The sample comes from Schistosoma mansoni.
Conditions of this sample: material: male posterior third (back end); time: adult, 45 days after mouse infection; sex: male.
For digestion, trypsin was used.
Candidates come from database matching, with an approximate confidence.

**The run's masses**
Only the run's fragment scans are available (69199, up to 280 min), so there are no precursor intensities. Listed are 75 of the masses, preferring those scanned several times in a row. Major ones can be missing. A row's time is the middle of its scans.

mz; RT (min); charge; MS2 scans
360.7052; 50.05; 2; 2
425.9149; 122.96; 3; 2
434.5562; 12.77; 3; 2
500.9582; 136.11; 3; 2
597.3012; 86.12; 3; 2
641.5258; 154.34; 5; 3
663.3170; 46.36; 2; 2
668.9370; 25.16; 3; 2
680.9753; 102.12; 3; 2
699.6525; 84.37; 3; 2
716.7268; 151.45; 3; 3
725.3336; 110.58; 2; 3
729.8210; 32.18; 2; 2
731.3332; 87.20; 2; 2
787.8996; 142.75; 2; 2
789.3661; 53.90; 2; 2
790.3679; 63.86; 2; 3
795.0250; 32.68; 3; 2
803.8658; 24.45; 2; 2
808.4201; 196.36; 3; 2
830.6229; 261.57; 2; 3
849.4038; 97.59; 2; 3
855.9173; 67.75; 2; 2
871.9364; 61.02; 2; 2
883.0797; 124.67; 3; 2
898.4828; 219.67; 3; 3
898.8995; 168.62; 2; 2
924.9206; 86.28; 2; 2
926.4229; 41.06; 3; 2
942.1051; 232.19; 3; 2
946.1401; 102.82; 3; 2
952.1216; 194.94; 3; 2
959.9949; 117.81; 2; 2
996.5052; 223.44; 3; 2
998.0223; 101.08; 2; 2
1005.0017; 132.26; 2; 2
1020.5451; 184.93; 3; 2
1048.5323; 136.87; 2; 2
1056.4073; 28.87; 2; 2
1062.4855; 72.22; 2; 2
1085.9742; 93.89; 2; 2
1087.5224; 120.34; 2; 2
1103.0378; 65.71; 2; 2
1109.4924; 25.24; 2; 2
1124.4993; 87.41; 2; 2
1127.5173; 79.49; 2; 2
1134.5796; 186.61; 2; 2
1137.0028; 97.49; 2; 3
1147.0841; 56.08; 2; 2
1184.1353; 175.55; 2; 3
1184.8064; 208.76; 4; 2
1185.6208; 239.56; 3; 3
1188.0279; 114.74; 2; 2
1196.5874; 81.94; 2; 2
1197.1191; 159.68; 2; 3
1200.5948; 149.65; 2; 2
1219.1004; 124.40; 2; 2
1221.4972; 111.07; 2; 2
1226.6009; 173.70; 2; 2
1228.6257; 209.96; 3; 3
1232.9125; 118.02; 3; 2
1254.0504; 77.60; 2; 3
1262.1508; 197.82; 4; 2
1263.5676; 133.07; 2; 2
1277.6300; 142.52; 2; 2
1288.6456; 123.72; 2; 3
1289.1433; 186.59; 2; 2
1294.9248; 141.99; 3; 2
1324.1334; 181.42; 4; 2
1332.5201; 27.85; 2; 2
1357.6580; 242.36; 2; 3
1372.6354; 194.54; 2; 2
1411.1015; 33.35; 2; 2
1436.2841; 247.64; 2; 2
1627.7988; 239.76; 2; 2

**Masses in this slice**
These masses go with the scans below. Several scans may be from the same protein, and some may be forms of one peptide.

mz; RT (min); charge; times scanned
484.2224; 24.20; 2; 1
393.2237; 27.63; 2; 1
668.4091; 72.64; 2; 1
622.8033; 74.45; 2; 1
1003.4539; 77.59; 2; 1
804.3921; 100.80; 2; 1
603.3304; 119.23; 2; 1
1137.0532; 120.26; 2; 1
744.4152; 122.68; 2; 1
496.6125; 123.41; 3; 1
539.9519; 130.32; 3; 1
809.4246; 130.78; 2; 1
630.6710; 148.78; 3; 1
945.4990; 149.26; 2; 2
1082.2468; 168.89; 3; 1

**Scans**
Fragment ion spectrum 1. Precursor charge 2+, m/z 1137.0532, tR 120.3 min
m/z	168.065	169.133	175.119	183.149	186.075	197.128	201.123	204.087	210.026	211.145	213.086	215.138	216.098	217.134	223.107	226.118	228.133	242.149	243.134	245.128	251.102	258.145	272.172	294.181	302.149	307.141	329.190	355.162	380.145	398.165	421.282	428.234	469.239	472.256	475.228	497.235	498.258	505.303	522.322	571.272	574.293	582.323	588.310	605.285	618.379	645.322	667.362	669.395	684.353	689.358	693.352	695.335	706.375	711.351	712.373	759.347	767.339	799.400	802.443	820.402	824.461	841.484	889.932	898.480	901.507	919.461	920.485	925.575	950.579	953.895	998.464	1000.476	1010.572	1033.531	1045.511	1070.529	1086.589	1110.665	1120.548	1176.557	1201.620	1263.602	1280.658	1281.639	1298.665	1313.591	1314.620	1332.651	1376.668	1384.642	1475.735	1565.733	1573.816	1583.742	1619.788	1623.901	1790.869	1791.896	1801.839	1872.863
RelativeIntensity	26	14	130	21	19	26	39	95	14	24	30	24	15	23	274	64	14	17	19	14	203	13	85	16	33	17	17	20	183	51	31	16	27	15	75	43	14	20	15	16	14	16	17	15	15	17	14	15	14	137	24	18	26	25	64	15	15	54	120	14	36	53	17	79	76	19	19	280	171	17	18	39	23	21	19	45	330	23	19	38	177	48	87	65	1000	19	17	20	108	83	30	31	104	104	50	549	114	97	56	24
Candidate peptides:
#1 GPFVAAFAQANEGDVSPNTAGPR, probability 0.90
From: Neutral ceramidase (A0A3Q0KPD2)
Interpreted peaks:
* 175.119 = y1
* 272.172 = y2
* 329.190 = y3
* 712.373 = y7
* 799.400 = y8
* 898.480 = y9
* 1070.529 = y11
* 1313.591 = y13
* 1384.642 = y14
* 1583.742 = y16
* 1801.839 = y18
* 1872.863 = y19
* 302.149 = b3
* 472.256 = b5
* 695.335 = y7-NH3
* 1565.733 = y16-H2O

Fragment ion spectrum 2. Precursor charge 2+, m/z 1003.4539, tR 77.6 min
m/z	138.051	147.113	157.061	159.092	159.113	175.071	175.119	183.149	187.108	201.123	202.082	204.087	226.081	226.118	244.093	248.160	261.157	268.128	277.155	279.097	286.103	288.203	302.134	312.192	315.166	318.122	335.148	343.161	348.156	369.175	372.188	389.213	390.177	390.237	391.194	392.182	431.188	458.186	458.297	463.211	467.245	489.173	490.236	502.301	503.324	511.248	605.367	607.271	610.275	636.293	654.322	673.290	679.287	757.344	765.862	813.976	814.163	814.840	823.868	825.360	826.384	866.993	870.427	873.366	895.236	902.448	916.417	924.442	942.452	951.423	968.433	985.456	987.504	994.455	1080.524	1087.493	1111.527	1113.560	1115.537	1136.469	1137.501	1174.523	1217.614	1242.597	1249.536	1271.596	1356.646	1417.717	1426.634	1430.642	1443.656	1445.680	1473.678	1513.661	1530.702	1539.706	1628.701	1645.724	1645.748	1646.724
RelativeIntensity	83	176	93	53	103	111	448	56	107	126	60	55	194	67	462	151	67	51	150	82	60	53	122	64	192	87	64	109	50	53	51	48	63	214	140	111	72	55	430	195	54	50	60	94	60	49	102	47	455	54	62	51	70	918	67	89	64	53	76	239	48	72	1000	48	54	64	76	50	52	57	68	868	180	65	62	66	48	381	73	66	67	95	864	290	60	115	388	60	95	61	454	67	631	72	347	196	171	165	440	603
Candidate peptides:
#1 SSSVDSSNEKDIFFQC(+57.02)R, probability 0.99
From: PID domain-containing protein (G4LX29)
Interpreted peaks:
* 175.119 = y1
* 335.148 = y2
* 463.211 = y3
* 610.275 = y4
* 757.344 = y5
* 870.427 = y6
* 985.456 = y7
* 1113.560 = y8
* 1242.597 = y9
* 1356.646 = y10
* 1443.656 = y11
* 1530.702 = y12
* 1645.724 = y13
* 916.417 = y15(2+)
* 175.071 = b2
* 1136.469 = b11
* 318.122 = y2-NH3
* 968.433 = y7-NH3
* 1426.634 = y11-NH3
* 1513.661 = y12-NH3
* 1628.701 = y13-NH3
* 951.423 = y16-NH3(2+)
* 157.061 = b2-H2O
* 244.093 = b3-H2O
* 343.161 = b4-H2O
* 458.186 = b5-H2O
* 159.113 = SV-CO internal
* 187.108 = SV internal
* 202.082 = SN internal
* 302.134 = SVD internal
* 372.188 = NEK internal

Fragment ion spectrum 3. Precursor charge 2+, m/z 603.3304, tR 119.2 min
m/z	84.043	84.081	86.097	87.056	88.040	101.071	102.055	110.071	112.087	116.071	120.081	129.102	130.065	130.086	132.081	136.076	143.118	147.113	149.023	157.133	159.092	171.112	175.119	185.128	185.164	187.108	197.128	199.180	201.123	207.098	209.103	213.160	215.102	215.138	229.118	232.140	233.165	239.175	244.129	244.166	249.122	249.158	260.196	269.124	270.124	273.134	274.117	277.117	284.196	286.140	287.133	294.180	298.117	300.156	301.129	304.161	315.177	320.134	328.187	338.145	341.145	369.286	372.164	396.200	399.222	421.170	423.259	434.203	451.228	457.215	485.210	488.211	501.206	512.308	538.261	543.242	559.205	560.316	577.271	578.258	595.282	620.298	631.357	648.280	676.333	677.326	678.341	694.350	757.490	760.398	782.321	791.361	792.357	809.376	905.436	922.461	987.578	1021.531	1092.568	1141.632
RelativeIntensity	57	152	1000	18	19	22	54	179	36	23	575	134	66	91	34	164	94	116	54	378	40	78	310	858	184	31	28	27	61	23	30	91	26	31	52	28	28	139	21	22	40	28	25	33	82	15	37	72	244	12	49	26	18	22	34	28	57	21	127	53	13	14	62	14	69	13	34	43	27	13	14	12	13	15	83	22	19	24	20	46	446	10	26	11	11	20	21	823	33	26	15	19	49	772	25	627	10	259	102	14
Candidate peptides:
#1 LAVLDVGSFER, probability 0.99
From: cAMP-dependent protein kinase type II regulatory subunit (G4LV34)
Interpreted peaks:
* 175.119 = y1
* 304.161 = y2
* 451.228 = y3
* 538.261 = y4
* 595.282 = y5
* 694.350 = y6
* 809.376 = y7
* 922.461 = y8
* 1021.531 = y9
* 1092.568 = y10
* 185.128 = b2
* 284.196 = b3
* 512.308 = b5
* 287.133 = y2-NH3
* 434.203 = y3-NH3
* 577.271 = y5-H2O
* 578.258 = y5-NH3
* 677.326 = y6-NH3
* 791.361 = y7-H2O
* 792.357 = y7-NH3
* 905.436 = y8-NH3
* 157.133 = a2
* 143.118 = AV-CO internal
* 171.112 = AV internal
* 185.164 = VL-CO internal
* 187.108 = DV-CO internal
* 201.123 = LD-CO internal
* 213.160 = VL internal
* 215.102 = DV internal
* 229.118 = LD internal
* 244.129 = VGS internal
* 249.122 = FE-CO internal
* 277.117 = FE internal
* 328.187 = VLD internal
* 399.222 = AVLD internal
* 421.170 = GSFE internal
* 84.043 = imm(E-H2O)
* 86.097 = imm(L/I)
* 88.040 = imm(D)
* 102.055 = imm(E)
* 112.087 = imm(R-NH3)
* 120.081 = imm(F)

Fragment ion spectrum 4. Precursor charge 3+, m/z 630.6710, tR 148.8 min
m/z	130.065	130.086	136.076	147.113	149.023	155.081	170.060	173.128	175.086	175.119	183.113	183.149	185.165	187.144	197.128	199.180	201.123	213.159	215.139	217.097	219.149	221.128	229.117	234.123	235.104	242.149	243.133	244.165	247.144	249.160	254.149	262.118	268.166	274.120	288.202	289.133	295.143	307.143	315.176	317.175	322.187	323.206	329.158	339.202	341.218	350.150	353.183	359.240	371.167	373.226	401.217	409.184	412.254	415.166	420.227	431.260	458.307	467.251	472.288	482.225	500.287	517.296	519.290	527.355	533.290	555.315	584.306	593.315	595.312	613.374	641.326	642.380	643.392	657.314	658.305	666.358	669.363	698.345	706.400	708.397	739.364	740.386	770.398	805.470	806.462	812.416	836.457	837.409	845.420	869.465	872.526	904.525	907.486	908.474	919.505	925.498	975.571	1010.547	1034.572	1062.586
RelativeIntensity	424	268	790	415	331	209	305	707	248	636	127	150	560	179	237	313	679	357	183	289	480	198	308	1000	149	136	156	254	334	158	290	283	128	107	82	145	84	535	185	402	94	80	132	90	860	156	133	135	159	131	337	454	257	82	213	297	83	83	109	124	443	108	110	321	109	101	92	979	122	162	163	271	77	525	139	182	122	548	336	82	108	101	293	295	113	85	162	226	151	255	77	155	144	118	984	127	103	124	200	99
Candidate peptides:
#1 NFFVFTSKPGVFVIC(+57.02)K, probability 0.99
From: PID domain-containing protein (G4LX29)
Interpreted peaks:
* 147.113 = y1
* 307.143 = y2
* 420.227 = y3
* 519.290 = y4
* 666.358 = y5
* 919.505 = y8
* 262.118 = b2
* 409.184 = b3
* 130.086 = y1-NH3
* 289.133 = y2-H2O
* 234.123 = a2

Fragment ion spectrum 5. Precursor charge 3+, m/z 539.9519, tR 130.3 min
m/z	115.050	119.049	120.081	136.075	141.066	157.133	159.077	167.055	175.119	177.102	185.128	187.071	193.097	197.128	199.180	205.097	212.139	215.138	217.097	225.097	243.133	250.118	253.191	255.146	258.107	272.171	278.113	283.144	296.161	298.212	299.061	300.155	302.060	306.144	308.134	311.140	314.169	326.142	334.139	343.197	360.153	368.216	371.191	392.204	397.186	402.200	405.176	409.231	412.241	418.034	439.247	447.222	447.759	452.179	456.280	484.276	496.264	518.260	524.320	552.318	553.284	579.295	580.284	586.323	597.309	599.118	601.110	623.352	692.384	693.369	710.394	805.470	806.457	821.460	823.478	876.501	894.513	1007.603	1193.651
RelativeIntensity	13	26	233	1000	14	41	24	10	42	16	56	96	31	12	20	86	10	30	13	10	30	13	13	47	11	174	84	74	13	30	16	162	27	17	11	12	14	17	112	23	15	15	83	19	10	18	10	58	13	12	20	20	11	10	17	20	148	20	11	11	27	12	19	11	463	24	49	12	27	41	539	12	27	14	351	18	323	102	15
Candidate peptides:
#1 GGYFGELALLTSHPR, probability 0.99
From: cAMP-dependent protein kinase type II regulatory subunit (G4LV34)
Interpreted peaks:
* 175.119 = y1
* 272.171 = y2
* 409.231 = y3
* 496.264 = y4
* 597.309 = y5
* 710.394 = y6
* 823.478 = y7
* 412.241 = y7(2+)
* 894.513 = y8
* 447.759 = y8(2+)
* 1007.603 = y9
* 115.050 = b2
* 278.113 = b3
* 255.146 = y2-NH3
* 392.204 = y3-NH3
* 579.295 = y5-H2O
* 580.284 = y5-NH3
* 692.384 = y6-H2O
* 693.369 = y6-NH3
* 805.470 = y7-H2O
* 806.457 = y7-NH3
* 876.501 = y8-H2O
* 439.247 = y8-NH3(2+)
* 250.118 = a3
* 157.133 = LA-CO internal
* 159.077 = GE-CO internal
* 177.102 = FG-CO internal
* 185.128 = LA internal
* 187.071 = GE internal
* 197.128 = LT-H2O internal
* 205.097 = FG internal
* 215.138 = LT internal
* 225.097 = SH internal
* 243.133 = EL internal
* 283.144 = YF-CO internal
* 296.161 = ELA-H2O internal
* 298.212 = LAL internal
* 300.155 = GEL internal
* 311.140 = YF internal
* 314.169 = ELA internal
* 334.139 = FGE internal
* 371.191 = GELA internal
* 447.222 = FGEL internal
* 120.081 = imm(F)
* 136.075 = imm(Y)

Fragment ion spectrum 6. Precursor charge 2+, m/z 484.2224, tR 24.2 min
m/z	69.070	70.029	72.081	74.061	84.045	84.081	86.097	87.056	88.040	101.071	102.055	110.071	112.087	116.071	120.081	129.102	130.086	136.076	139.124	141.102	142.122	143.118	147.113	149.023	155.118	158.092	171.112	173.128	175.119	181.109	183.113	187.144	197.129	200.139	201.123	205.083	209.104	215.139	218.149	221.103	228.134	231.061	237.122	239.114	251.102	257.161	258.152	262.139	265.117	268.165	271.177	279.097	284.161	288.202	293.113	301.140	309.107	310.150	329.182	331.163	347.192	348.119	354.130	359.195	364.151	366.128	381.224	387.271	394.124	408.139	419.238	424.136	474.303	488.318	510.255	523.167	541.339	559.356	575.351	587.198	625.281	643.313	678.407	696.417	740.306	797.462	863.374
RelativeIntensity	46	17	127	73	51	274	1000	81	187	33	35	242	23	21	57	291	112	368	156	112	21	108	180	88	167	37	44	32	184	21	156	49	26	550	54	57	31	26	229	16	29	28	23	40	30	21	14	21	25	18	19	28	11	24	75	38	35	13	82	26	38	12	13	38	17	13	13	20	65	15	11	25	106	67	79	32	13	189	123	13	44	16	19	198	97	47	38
Candidate peptides:
#1 NIDDYEAK, probability 0.99
From: cAMP-dependent protein kinase type II regulatory subunit (G4LV34)
Interpreted peaks:
* 147.113 = y1
* 218.149 = y2
* 347.192 = y3
* 510.255 = y4
* 625.281 = y5
* 740.306 = y6
* 228.134 = b2
* 129.102 = y1-H2O
* 130.086 = y1-NH3
* 201.123 = y2-NH3
* 329.182 = y3-H2O
* 87.056 = a1
* 200.139 = a2
* 231.061 = DD internal
* 251.102 = DY-CO internal
* 265.117 = YE-CO internal
* 279.097 = DY internal
* 293.113 = YE internal
* 364.151 = YEA internal
* 394.124 = DDY internal
* 408.139 = DYE internal
* 523.167 = DDYE internal
* 84.045 = imm(E-H2O)
* 84.081 = imm(K-NH3)
* 86.097 = imm(L/I)
* 88.040 = imm(D)
* 102.055 = imm(E)
* 136.076 = imm(Y)

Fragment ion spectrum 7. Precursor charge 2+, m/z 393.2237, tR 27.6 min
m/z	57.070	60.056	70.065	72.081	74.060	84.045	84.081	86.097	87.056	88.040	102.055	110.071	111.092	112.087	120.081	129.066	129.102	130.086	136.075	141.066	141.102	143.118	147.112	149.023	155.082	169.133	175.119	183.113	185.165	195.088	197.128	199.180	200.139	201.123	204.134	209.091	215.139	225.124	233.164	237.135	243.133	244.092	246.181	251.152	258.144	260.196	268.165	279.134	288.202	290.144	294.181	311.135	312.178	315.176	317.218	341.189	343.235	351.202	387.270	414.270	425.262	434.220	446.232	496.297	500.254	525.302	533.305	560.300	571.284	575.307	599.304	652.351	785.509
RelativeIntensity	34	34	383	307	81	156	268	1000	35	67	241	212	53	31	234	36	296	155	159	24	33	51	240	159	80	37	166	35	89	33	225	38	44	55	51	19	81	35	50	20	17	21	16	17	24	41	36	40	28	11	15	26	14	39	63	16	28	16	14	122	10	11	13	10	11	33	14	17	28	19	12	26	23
Candidate peptides:
#1 ELEPGLK, probability 0.98
From: Rab GDP dissociation inhibitor (G4VC26)
Interpreted peaks:
* 147.112 = y1
* 260.196 = y2
* 317.218 = y3
* 414.270 = y4
* 243.133 = b2
* 129.102 = y1-H2O
* 130.086 = y1-NH3
* 525.302 = y5-H2O
* 225.124 = b2-H2O
* 102.055 = a1
* 215.139 = a2
* 268.165 = PGL internal
* 70.065 = imm(P)
* 84.045 = imm(E-H2O)
* 84.081 = imm(K-NH3)
* 86.097 = imm(L/I)

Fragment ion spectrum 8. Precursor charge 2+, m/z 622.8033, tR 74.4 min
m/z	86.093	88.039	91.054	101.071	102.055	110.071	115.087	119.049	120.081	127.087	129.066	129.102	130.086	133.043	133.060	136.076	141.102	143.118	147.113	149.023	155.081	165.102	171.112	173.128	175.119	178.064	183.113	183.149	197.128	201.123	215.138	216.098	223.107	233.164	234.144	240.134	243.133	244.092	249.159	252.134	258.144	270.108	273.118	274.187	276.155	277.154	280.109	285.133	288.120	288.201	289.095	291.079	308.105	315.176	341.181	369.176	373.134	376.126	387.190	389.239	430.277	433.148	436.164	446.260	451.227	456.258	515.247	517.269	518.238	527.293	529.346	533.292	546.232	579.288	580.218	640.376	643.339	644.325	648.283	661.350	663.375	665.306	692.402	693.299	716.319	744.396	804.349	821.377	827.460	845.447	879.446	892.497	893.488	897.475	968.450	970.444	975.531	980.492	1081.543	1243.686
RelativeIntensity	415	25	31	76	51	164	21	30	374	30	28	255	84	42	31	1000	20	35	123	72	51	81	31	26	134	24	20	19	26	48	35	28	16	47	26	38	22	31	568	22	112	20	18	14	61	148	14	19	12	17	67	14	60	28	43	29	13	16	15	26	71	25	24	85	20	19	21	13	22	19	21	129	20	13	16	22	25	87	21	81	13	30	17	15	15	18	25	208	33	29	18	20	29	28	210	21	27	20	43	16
Candidate peptides:
#1 YLFC(+57.02)QSGIEK, probability 0.99
From: PID domain-containing protein (G4LX29)
Interpreted peaks:
* 147.113 = y1
* 276.155 = y2
* 389.239 = y3
* 446.260 = y4
* 533.292 = y5
* 661.350 = y6
* 821.377 = y7
* 968.450 = y8
* 1081.543 = y9
* 277.154 = b2
* 129.102 = y1-H2O
* 130.086 = y1-NH3
* 258.144 = y2-H2O
* 643.339 = y6-H2O
* 644.325 = y6-NH3
* 804.349 = y7-NH3
* 249.159 = a2
* 143.118 = GI-CO internal
* 171.112 = GI internal
* 215.138 = IE-CO internal
* 216.098 = QS internal
* 243.133 = IE internal
* 273.118 = QSG internal
* 280.109 = FC(+57.02)-CO internal
* 289.095 = C(+57.02)Q internal
* 308.105 = FC(+57.02) internal
* 376.126 = C(+57.02)QS internal
* 387.190 = SGIE internal
* 433.148 = C(+57.02)QSG internal
* 436.164 = FC(+57.02)Q internal
* 101.071 = imm(Q)
* 102.055 = imm(E)
* 120.081 = imm(F)
* 133.043 = imm(C(cam))
* 136.076 = imm(Y)

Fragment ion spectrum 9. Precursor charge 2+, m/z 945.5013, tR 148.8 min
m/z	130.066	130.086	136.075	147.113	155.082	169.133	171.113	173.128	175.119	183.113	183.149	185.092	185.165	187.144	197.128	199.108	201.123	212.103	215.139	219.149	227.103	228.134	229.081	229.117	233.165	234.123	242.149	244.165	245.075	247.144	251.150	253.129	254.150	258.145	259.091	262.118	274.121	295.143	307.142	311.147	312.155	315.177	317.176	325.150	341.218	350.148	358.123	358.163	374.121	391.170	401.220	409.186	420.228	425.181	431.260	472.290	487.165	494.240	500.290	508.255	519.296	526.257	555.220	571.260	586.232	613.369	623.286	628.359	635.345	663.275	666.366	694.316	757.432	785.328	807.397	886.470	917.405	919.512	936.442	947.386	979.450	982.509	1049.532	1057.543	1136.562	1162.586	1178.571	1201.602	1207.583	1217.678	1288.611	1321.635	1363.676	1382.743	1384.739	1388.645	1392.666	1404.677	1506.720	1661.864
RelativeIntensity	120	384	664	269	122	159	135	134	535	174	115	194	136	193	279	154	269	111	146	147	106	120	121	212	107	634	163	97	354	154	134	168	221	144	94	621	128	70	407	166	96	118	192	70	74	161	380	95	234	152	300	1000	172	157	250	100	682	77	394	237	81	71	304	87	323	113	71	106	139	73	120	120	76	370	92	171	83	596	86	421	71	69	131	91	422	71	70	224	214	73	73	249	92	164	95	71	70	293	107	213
Same neutral mass as scan 4, at another charge and at about the same time. The peaks in common include that scan's b2, b3, y1, y2, y3, y4, y5 and y8.
Candidate peptides:
#1 NFFVFTSKPGVFVIC(+57.02)K, probability 0.99
From: PID domain-containing protein (G4LX29)
Interpreted peaks:
* 147.113 = y1
* 307.142 = y2
* 420.228 = y3
* 519.296 = y4
* 666.366 = y5
* 919.512 = y8
* 1382.743 = y12
* 262.118 = b2
* 409.186 = b3
* 508.255 = b4
* 130.086 = y1-NH3
* 1217.678 = y11-H2O
* 391.170 = b3-H2O
* 526.257 = b9-NH3(2+)
* 234.123 = a2
* 254.150 = PGV internal
* 401.220 = PGVF internal
* 613.369 = PGVFVI internal

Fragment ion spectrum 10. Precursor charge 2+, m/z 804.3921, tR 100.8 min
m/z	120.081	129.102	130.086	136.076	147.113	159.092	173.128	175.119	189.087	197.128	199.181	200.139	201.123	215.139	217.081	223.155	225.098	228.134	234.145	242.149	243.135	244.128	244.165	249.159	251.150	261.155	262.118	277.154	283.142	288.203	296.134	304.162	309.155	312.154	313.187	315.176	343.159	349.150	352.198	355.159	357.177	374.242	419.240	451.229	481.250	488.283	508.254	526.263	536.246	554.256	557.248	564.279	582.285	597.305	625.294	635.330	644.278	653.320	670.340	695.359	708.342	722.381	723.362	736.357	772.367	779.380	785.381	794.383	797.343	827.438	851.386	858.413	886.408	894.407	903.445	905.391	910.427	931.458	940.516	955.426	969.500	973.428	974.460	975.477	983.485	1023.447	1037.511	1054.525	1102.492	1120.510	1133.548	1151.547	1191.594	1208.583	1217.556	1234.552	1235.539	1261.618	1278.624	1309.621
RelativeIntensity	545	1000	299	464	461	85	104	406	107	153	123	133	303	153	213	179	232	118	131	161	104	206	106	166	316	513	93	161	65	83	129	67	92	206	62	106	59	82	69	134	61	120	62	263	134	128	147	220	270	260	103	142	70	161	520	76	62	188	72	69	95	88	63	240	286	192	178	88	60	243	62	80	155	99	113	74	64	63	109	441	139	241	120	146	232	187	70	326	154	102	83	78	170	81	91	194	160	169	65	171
Candidate peptides:
#1 DTISHAFNSFNINK, probability 0.99
From: Rab GDP dissociation inhibitor (G4VC26)
Interpreted peaks:
* 147.113 = y1
* 261.155 = y2
* 374.242 = y3
* 488.283 = y4
* 722.381 = y6
* 983.485 = y8
* 1054.525 = y9
* 1191.594 = y10
* 1278.624 = y11
* 217.081 = b2
* 554.256 = b5
* 625.294 = b6
* 772.367 = b7
* 886.408 = b8
* 973.428 = b9
* 1120.510 = b10
* 1234.552 = b11
* 129.102 = y1-H2O
* 130.086 = y1-NH3
* 244.128 = y2-NH3
* 1037.511 = y9-NH3
* 1261.618 = y11-NH3
* 312.154 = b3-H2O
* 536.246 = b5-H2O
* 955.426 = b9-H2O
* 1102.492 = b10-H2O
* 189.087 = a2
* 526.263 = a5
* 858.413 = a8
* 296.134 = SHA internal
* 349.150 = FNS internal
* 120.081 = imm(F)

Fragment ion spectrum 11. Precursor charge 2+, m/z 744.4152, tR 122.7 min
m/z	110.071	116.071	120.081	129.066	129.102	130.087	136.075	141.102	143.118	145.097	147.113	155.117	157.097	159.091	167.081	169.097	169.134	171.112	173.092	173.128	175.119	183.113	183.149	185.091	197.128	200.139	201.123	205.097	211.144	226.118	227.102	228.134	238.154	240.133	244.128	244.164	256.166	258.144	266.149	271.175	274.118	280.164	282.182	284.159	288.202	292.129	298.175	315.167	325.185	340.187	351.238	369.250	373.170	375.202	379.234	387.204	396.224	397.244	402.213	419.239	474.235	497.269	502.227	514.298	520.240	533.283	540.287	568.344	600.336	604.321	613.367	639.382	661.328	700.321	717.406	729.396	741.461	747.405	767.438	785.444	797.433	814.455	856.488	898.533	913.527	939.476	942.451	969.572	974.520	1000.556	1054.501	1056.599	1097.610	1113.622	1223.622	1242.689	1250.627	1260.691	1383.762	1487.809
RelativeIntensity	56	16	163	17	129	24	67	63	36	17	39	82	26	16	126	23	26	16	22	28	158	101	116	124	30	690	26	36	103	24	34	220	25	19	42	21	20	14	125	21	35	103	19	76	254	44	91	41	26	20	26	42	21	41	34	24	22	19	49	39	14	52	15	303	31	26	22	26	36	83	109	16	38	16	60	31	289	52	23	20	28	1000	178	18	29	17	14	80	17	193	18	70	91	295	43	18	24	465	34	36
Candidate peptides:
#1 NIFGSLDKVPELR, probability 0.99
From: cAMP-dependent protein kinase type II regulatory subunit (G4LV34)
Interpreted peaks:
* 175.119 = y1
* 288.202 = y2
* 514.298 = y4
* 613.367 = y5
* 741.461 = y6
* 856.488 = y7
* 969.572 = y8
* 1056.599 = y9
* 1113.622 = y10
* 1260.691 = y11
* 228.134 = b2
* 375.202 = b3
* 974.520 = b9
* 271.175 = y2-NH3
* 497.269 = y4-NH3
* 1242.689 = y11-H2O
* 502.227 = b5-NH3
* 200.139 = a2
* 1487.809 = prec
* 169.134 = VP-CO internal
* 173.128 = SL-CO internal
* 183.113 = SL-H2O internal
* 197.128 = VP internal
* 201.123 = SL internal
* 205.097 = FG internal
* 227.102 = PE internal
* 240.133 = GSL-H2O internal
* 244.128 = DK internal
* 258.144 = GSL internal
* 274.118 = FGS-H2O internal
* 292.129 = FGS internal
* 340.187 = PEL internal
* 373.170 = GSLD internal
* 120.081 = imm(F)

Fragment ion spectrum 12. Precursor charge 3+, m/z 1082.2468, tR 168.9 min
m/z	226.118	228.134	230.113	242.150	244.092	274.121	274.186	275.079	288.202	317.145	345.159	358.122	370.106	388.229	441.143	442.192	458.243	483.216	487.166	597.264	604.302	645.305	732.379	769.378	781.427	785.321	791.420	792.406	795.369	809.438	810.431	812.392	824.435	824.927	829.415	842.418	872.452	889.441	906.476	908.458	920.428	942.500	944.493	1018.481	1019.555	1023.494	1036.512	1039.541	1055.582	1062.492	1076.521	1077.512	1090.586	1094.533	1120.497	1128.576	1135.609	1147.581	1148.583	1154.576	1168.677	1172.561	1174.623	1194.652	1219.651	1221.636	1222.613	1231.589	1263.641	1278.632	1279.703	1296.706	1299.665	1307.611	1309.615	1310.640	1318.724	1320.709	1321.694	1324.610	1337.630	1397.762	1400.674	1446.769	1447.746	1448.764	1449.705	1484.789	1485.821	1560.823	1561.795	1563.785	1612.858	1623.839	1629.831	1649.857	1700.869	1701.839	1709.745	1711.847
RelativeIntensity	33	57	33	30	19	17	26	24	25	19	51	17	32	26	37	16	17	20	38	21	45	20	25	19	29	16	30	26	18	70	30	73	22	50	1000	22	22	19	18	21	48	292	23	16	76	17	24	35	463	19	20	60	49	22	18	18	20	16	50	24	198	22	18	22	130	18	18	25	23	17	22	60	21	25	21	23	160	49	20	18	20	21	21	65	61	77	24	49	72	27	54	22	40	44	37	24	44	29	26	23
Candidate peptides:
#1 AIC(+57.02)ILTHPIAEVQNSLSTQIIIPQSEVNR, probability 0.99
From: Rab GDP dissociation inhibitor (G4VC26)
Interpreted peaks:
* 388.229 = y3
* 604.302 = y5
* 829.415 = y7
* 942.500 = y8
* 1055.582 = y9
* 1168.677 = y10
* 1296.706 = y11
* 1397.762 = y12
* 1484.789 = y13
* 345.159 = b3
* 458.243 = b4
* 809.438 = b7
* 906.476 = b8
* 1019.555 = b9
* 1090.586 = b10
* 1219.651 = b11
* 1318.724 = b12
* 1446.769 = b13
* 1560.823 = b14
* 824.435 = b15(2+)
* 812.392 = y7-NH3
* 1279.703 = y11-NH3
* 791.420 = b7-H2O
* 1629.831 = b15-H2O
* 872.452 = b16-NH3(2+)
* 226.118 = PQ internal
* 228.134 = VQ internal
* 230.113 = TQ internal
* 242.150 = QI internal
* 274.121 = IC(+57.02) internal
* 317.145 = STQ internal
* 442.192 = PQSE internal

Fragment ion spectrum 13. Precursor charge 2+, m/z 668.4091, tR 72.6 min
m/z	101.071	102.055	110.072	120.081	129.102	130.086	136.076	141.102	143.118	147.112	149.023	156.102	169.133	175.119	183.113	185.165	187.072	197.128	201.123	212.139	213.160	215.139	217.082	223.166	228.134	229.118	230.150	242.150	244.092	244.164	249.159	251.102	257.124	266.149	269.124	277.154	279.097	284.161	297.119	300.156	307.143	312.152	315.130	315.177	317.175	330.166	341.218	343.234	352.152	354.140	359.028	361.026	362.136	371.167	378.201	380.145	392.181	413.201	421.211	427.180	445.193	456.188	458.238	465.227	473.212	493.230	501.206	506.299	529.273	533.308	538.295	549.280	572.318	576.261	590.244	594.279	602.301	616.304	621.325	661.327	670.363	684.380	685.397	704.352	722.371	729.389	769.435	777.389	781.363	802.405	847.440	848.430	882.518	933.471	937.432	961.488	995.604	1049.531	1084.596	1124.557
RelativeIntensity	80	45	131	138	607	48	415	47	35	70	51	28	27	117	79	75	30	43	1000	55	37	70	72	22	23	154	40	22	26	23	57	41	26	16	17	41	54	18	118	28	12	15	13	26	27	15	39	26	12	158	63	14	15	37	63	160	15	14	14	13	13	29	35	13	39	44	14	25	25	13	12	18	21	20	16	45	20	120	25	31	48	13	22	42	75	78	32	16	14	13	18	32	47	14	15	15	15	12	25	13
Candidate peptides:
#1 LVQILVHTGVTR, probability 0.90
From: Rab GDP dissociation inhibitor (G4VC26)
Interpreted peaks:
* 175.119 = y1
* 533.308 = y5
* 670.363 = y6
* 769.435 = y7
* 882.518 = y8
* 995.604 = y9
* 213.160 = b2
* 341.218 = b3
* 185.165 = a2
* 101.071 = imm(Q)
* 110.072 = imm(H)

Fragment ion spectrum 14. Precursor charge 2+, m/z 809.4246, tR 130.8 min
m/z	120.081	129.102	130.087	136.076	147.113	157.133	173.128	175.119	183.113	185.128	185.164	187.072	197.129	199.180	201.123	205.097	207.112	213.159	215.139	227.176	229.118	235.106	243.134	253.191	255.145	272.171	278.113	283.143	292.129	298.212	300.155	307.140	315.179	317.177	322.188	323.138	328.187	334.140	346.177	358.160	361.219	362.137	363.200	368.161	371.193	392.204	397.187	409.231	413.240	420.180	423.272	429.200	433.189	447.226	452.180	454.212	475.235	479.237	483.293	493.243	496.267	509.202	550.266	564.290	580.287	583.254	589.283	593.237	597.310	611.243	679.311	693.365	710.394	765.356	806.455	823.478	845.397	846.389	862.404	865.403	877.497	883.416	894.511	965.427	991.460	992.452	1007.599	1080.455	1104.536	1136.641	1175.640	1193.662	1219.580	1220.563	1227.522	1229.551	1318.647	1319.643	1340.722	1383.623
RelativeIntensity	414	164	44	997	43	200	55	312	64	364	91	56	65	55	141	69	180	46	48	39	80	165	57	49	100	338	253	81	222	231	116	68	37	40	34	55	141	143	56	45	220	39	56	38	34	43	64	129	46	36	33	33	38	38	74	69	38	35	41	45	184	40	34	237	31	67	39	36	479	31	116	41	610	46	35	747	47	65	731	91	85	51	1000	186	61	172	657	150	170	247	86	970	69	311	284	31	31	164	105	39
Same neutral mass as scan 5, in a different charge state and at about the same time. Recurring here: scan 5's y2, y3, y4, y5, y6, y7, y8 and y9.
Candidate peptides:
#1 GGYFGELALLTSHPR, probability 0.99
From: cAMP-dependent protein kinase type II regulatory subunit (G4LV34)
Interpreted peaks:
* 175.119 = y1
* 272.171 = y2
* 409.231 = y3
* 496.267 = y4
* 597.310 = y5
* 710.394 = y6
* 823.478 = y7
* 894.511 = y8
* 1007.599 = y9
* 1136.641 = y10
* 1193.662 = y11
* 1340.722 = y12
* 278.113 = b3
* 611.243 = b6
* 255.145 = y2-NH3
* 392.204 = y3-NH3
* 479.237 = y4-NH3
* 580.287 = y5-NH3
* 693.365 = y6-NH3
* 806.455 = y7-NH3
* 593.237 = b6-H2O
* 583.254 = a6
* 157.133 = LA-CO internal
* 185.128 = LA internal
* 187.072 = GE internal
* 197.129 = LT-H2O internal
* 199.180 = LL-CO internal
* 205.097 = FG internal
* 215.139 = LT internal
* 227.176 = LL internal
* 243.134 = EL internal
* 298.212 = LAL internal
* 300.155 = GEL internal
* 334.140 = FGE internal
* 368.161 = GYF internal
* 371.193 = GELA internal
* 447.226 = FGEL internal
* 120.081 = imm(F)
* 136.076 = imm(Y)

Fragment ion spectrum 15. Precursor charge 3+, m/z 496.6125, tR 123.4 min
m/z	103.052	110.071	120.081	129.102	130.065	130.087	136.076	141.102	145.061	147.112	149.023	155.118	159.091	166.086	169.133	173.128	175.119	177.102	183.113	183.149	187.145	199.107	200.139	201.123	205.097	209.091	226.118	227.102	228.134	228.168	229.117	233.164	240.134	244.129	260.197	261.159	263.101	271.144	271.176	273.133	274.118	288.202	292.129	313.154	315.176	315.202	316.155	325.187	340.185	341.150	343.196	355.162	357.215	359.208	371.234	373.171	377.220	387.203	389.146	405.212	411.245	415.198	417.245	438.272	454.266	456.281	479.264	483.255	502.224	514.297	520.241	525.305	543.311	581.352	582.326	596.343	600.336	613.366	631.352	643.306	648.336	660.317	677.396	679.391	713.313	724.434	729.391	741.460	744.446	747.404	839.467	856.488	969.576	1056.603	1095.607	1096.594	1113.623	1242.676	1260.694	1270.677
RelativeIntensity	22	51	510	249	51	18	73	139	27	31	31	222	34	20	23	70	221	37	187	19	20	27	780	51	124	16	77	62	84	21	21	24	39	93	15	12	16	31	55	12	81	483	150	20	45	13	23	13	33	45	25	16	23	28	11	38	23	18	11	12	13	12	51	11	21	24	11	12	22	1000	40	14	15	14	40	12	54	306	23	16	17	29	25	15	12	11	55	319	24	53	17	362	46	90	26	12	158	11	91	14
The same neutral mass as scan 11, at another charge. Shared peaks include that scan's y4, y5, y6, y7, y8, y9, y10 and y11.
Candidate peptides:
#1 NIFGSLDKVPELR, probability 0.99
From: cAMP-dependent protein kinase type II regulatory subunit (G4LV34)
Interpreted peaks:
* 175.119 = y1
* 288.202 = y2
* 417.245 = y3
* 514.297 = y4
* 613.366 = y5
* 741.460 = y6
* 371.234 = y6(2+)
* 856.488 = y7
* 969.576 = y8
* 1056.603 = y9
* 1113.623 = y10
* 1260.694 = y11
* 228.134 = b2
* 271.176 = y2-NH3
* 596.343 = y5-NH3
* 724.434 = y6-NH3
* 839.467 = y7-NH3
* 1095.607 = y10-H2O
* 1096.594 = y10-NH3
* 1242.676 = y11-H2O
* 415.198 = b4-NH3
* 502.224 = b5-NH3
* 200.139 = a2
* 145.061 = GS internal
* 173.128 = SL-CO internal
* 177.102 = FG-CO internal
* 183.113 = SL-H2O internal
* 199.107 = PE-CO internal
* 201.123 = SL internal
* 205.097 = FG internal
* 209.091 = PE-H2O internal
* 227.102 = PE internal
* 228.168 = KV internal
* 229.117 = LD internal
* 233.164 = IF-CO internal
* 244.129 = DK internal
* 261.159 = IF internal
* 274.118 = FGS-H2O internal
* 292.129 = FGS internal
* 340.185 = PEL internal
* 343.196 = DKV internal
* 357.215 = LDK internal
* 373.171 = GSLD internal
* 405.212 = IFGS internal
* 454.266 = KVPE internal
* 456.281 = LDKV internal
* 120.081 = imm(F)

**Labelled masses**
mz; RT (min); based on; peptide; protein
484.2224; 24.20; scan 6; NIDDYEAK; cAMP-dependent protein kinase type II regulatory subunit (G4LV34)
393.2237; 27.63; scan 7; ELEPGLK; Rab GDP dissociation inhibitor (G4VC26)
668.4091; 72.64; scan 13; LVQILVHTGVTR; Rab GDP dissociation inhibitor (G4VC26)
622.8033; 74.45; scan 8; YLFC(+57.02)QSGIEK; PID domain-containing protein (G4LX29)
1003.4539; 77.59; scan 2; SSSVDSSNEKDIFFQC(+57.02)R; PID domain-containing protein (G4LX29)
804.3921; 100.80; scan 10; DTISHAFNSFNINK; Rab GDP dissociation inhibitor (G4VC26)
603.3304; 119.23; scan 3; LAVLDVGSFER; cAMP-dependent protein kinase type II regulatory subunit (G4LV34)
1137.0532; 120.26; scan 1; GPFVAAFAQANEGDVSPNTAGPR; Neutral ceramidase (A0A3Q0KPD2)
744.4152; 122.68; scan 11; NIFGSLDKVPELR; cAMP-dependent protein kinase type II regulatory subunit (G4LV34)
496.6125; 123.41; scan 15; NIFGSLDKVPELR; cAMP-dependent protein kinase type II regulatory subunit (G4LV34)
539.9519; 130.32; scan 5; GGYFGELALLTSHPR; cAMP-dependent protein kinase type II regulatory subunit (G4LV34)
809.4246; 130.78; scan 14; GGYFGELALLTSHPR; cAMP-dependent protein kinase type II regulatory subunit (G4LV34)
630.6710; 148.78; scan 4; NFFVFTSKPGVFVIC(+57.02)K; PID domain-containing protein (G4LX29)
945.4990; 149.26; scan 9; NFFVFTSKPGVFVIC(+57.02)K; PID domain-containing protein (G4LX29)
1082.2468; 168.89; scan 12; AIC(+57.02)ILTHPIAEVQNSLSTQIIIPQSEVNR; Rab GDP dissociation inhibitor (G4VC26)

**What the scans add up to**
- Scans 2, 4, 8 and 9: 3 peptides of PID domain-containing protein (G4LX29). These scans cover residues 7-23, 91-106 and 346-355 of its 369 residues.
- Scans 3, 5, 6, 11, 14 and 15: 4 peptides of cAMP-dependent protein kinase type II regulatory subunit (G4LV34). These scans cover residues 307-321, 333-343, 355-362 and 365-377 of its 378 residues.
- Scans 7, 10, 12 and 13: 4 peptides of Rab GDP dissociation inhibitor (G4VC26). These scans cover residues 85-96, 169-182, 304-332 and 369-375 of its 446 residues.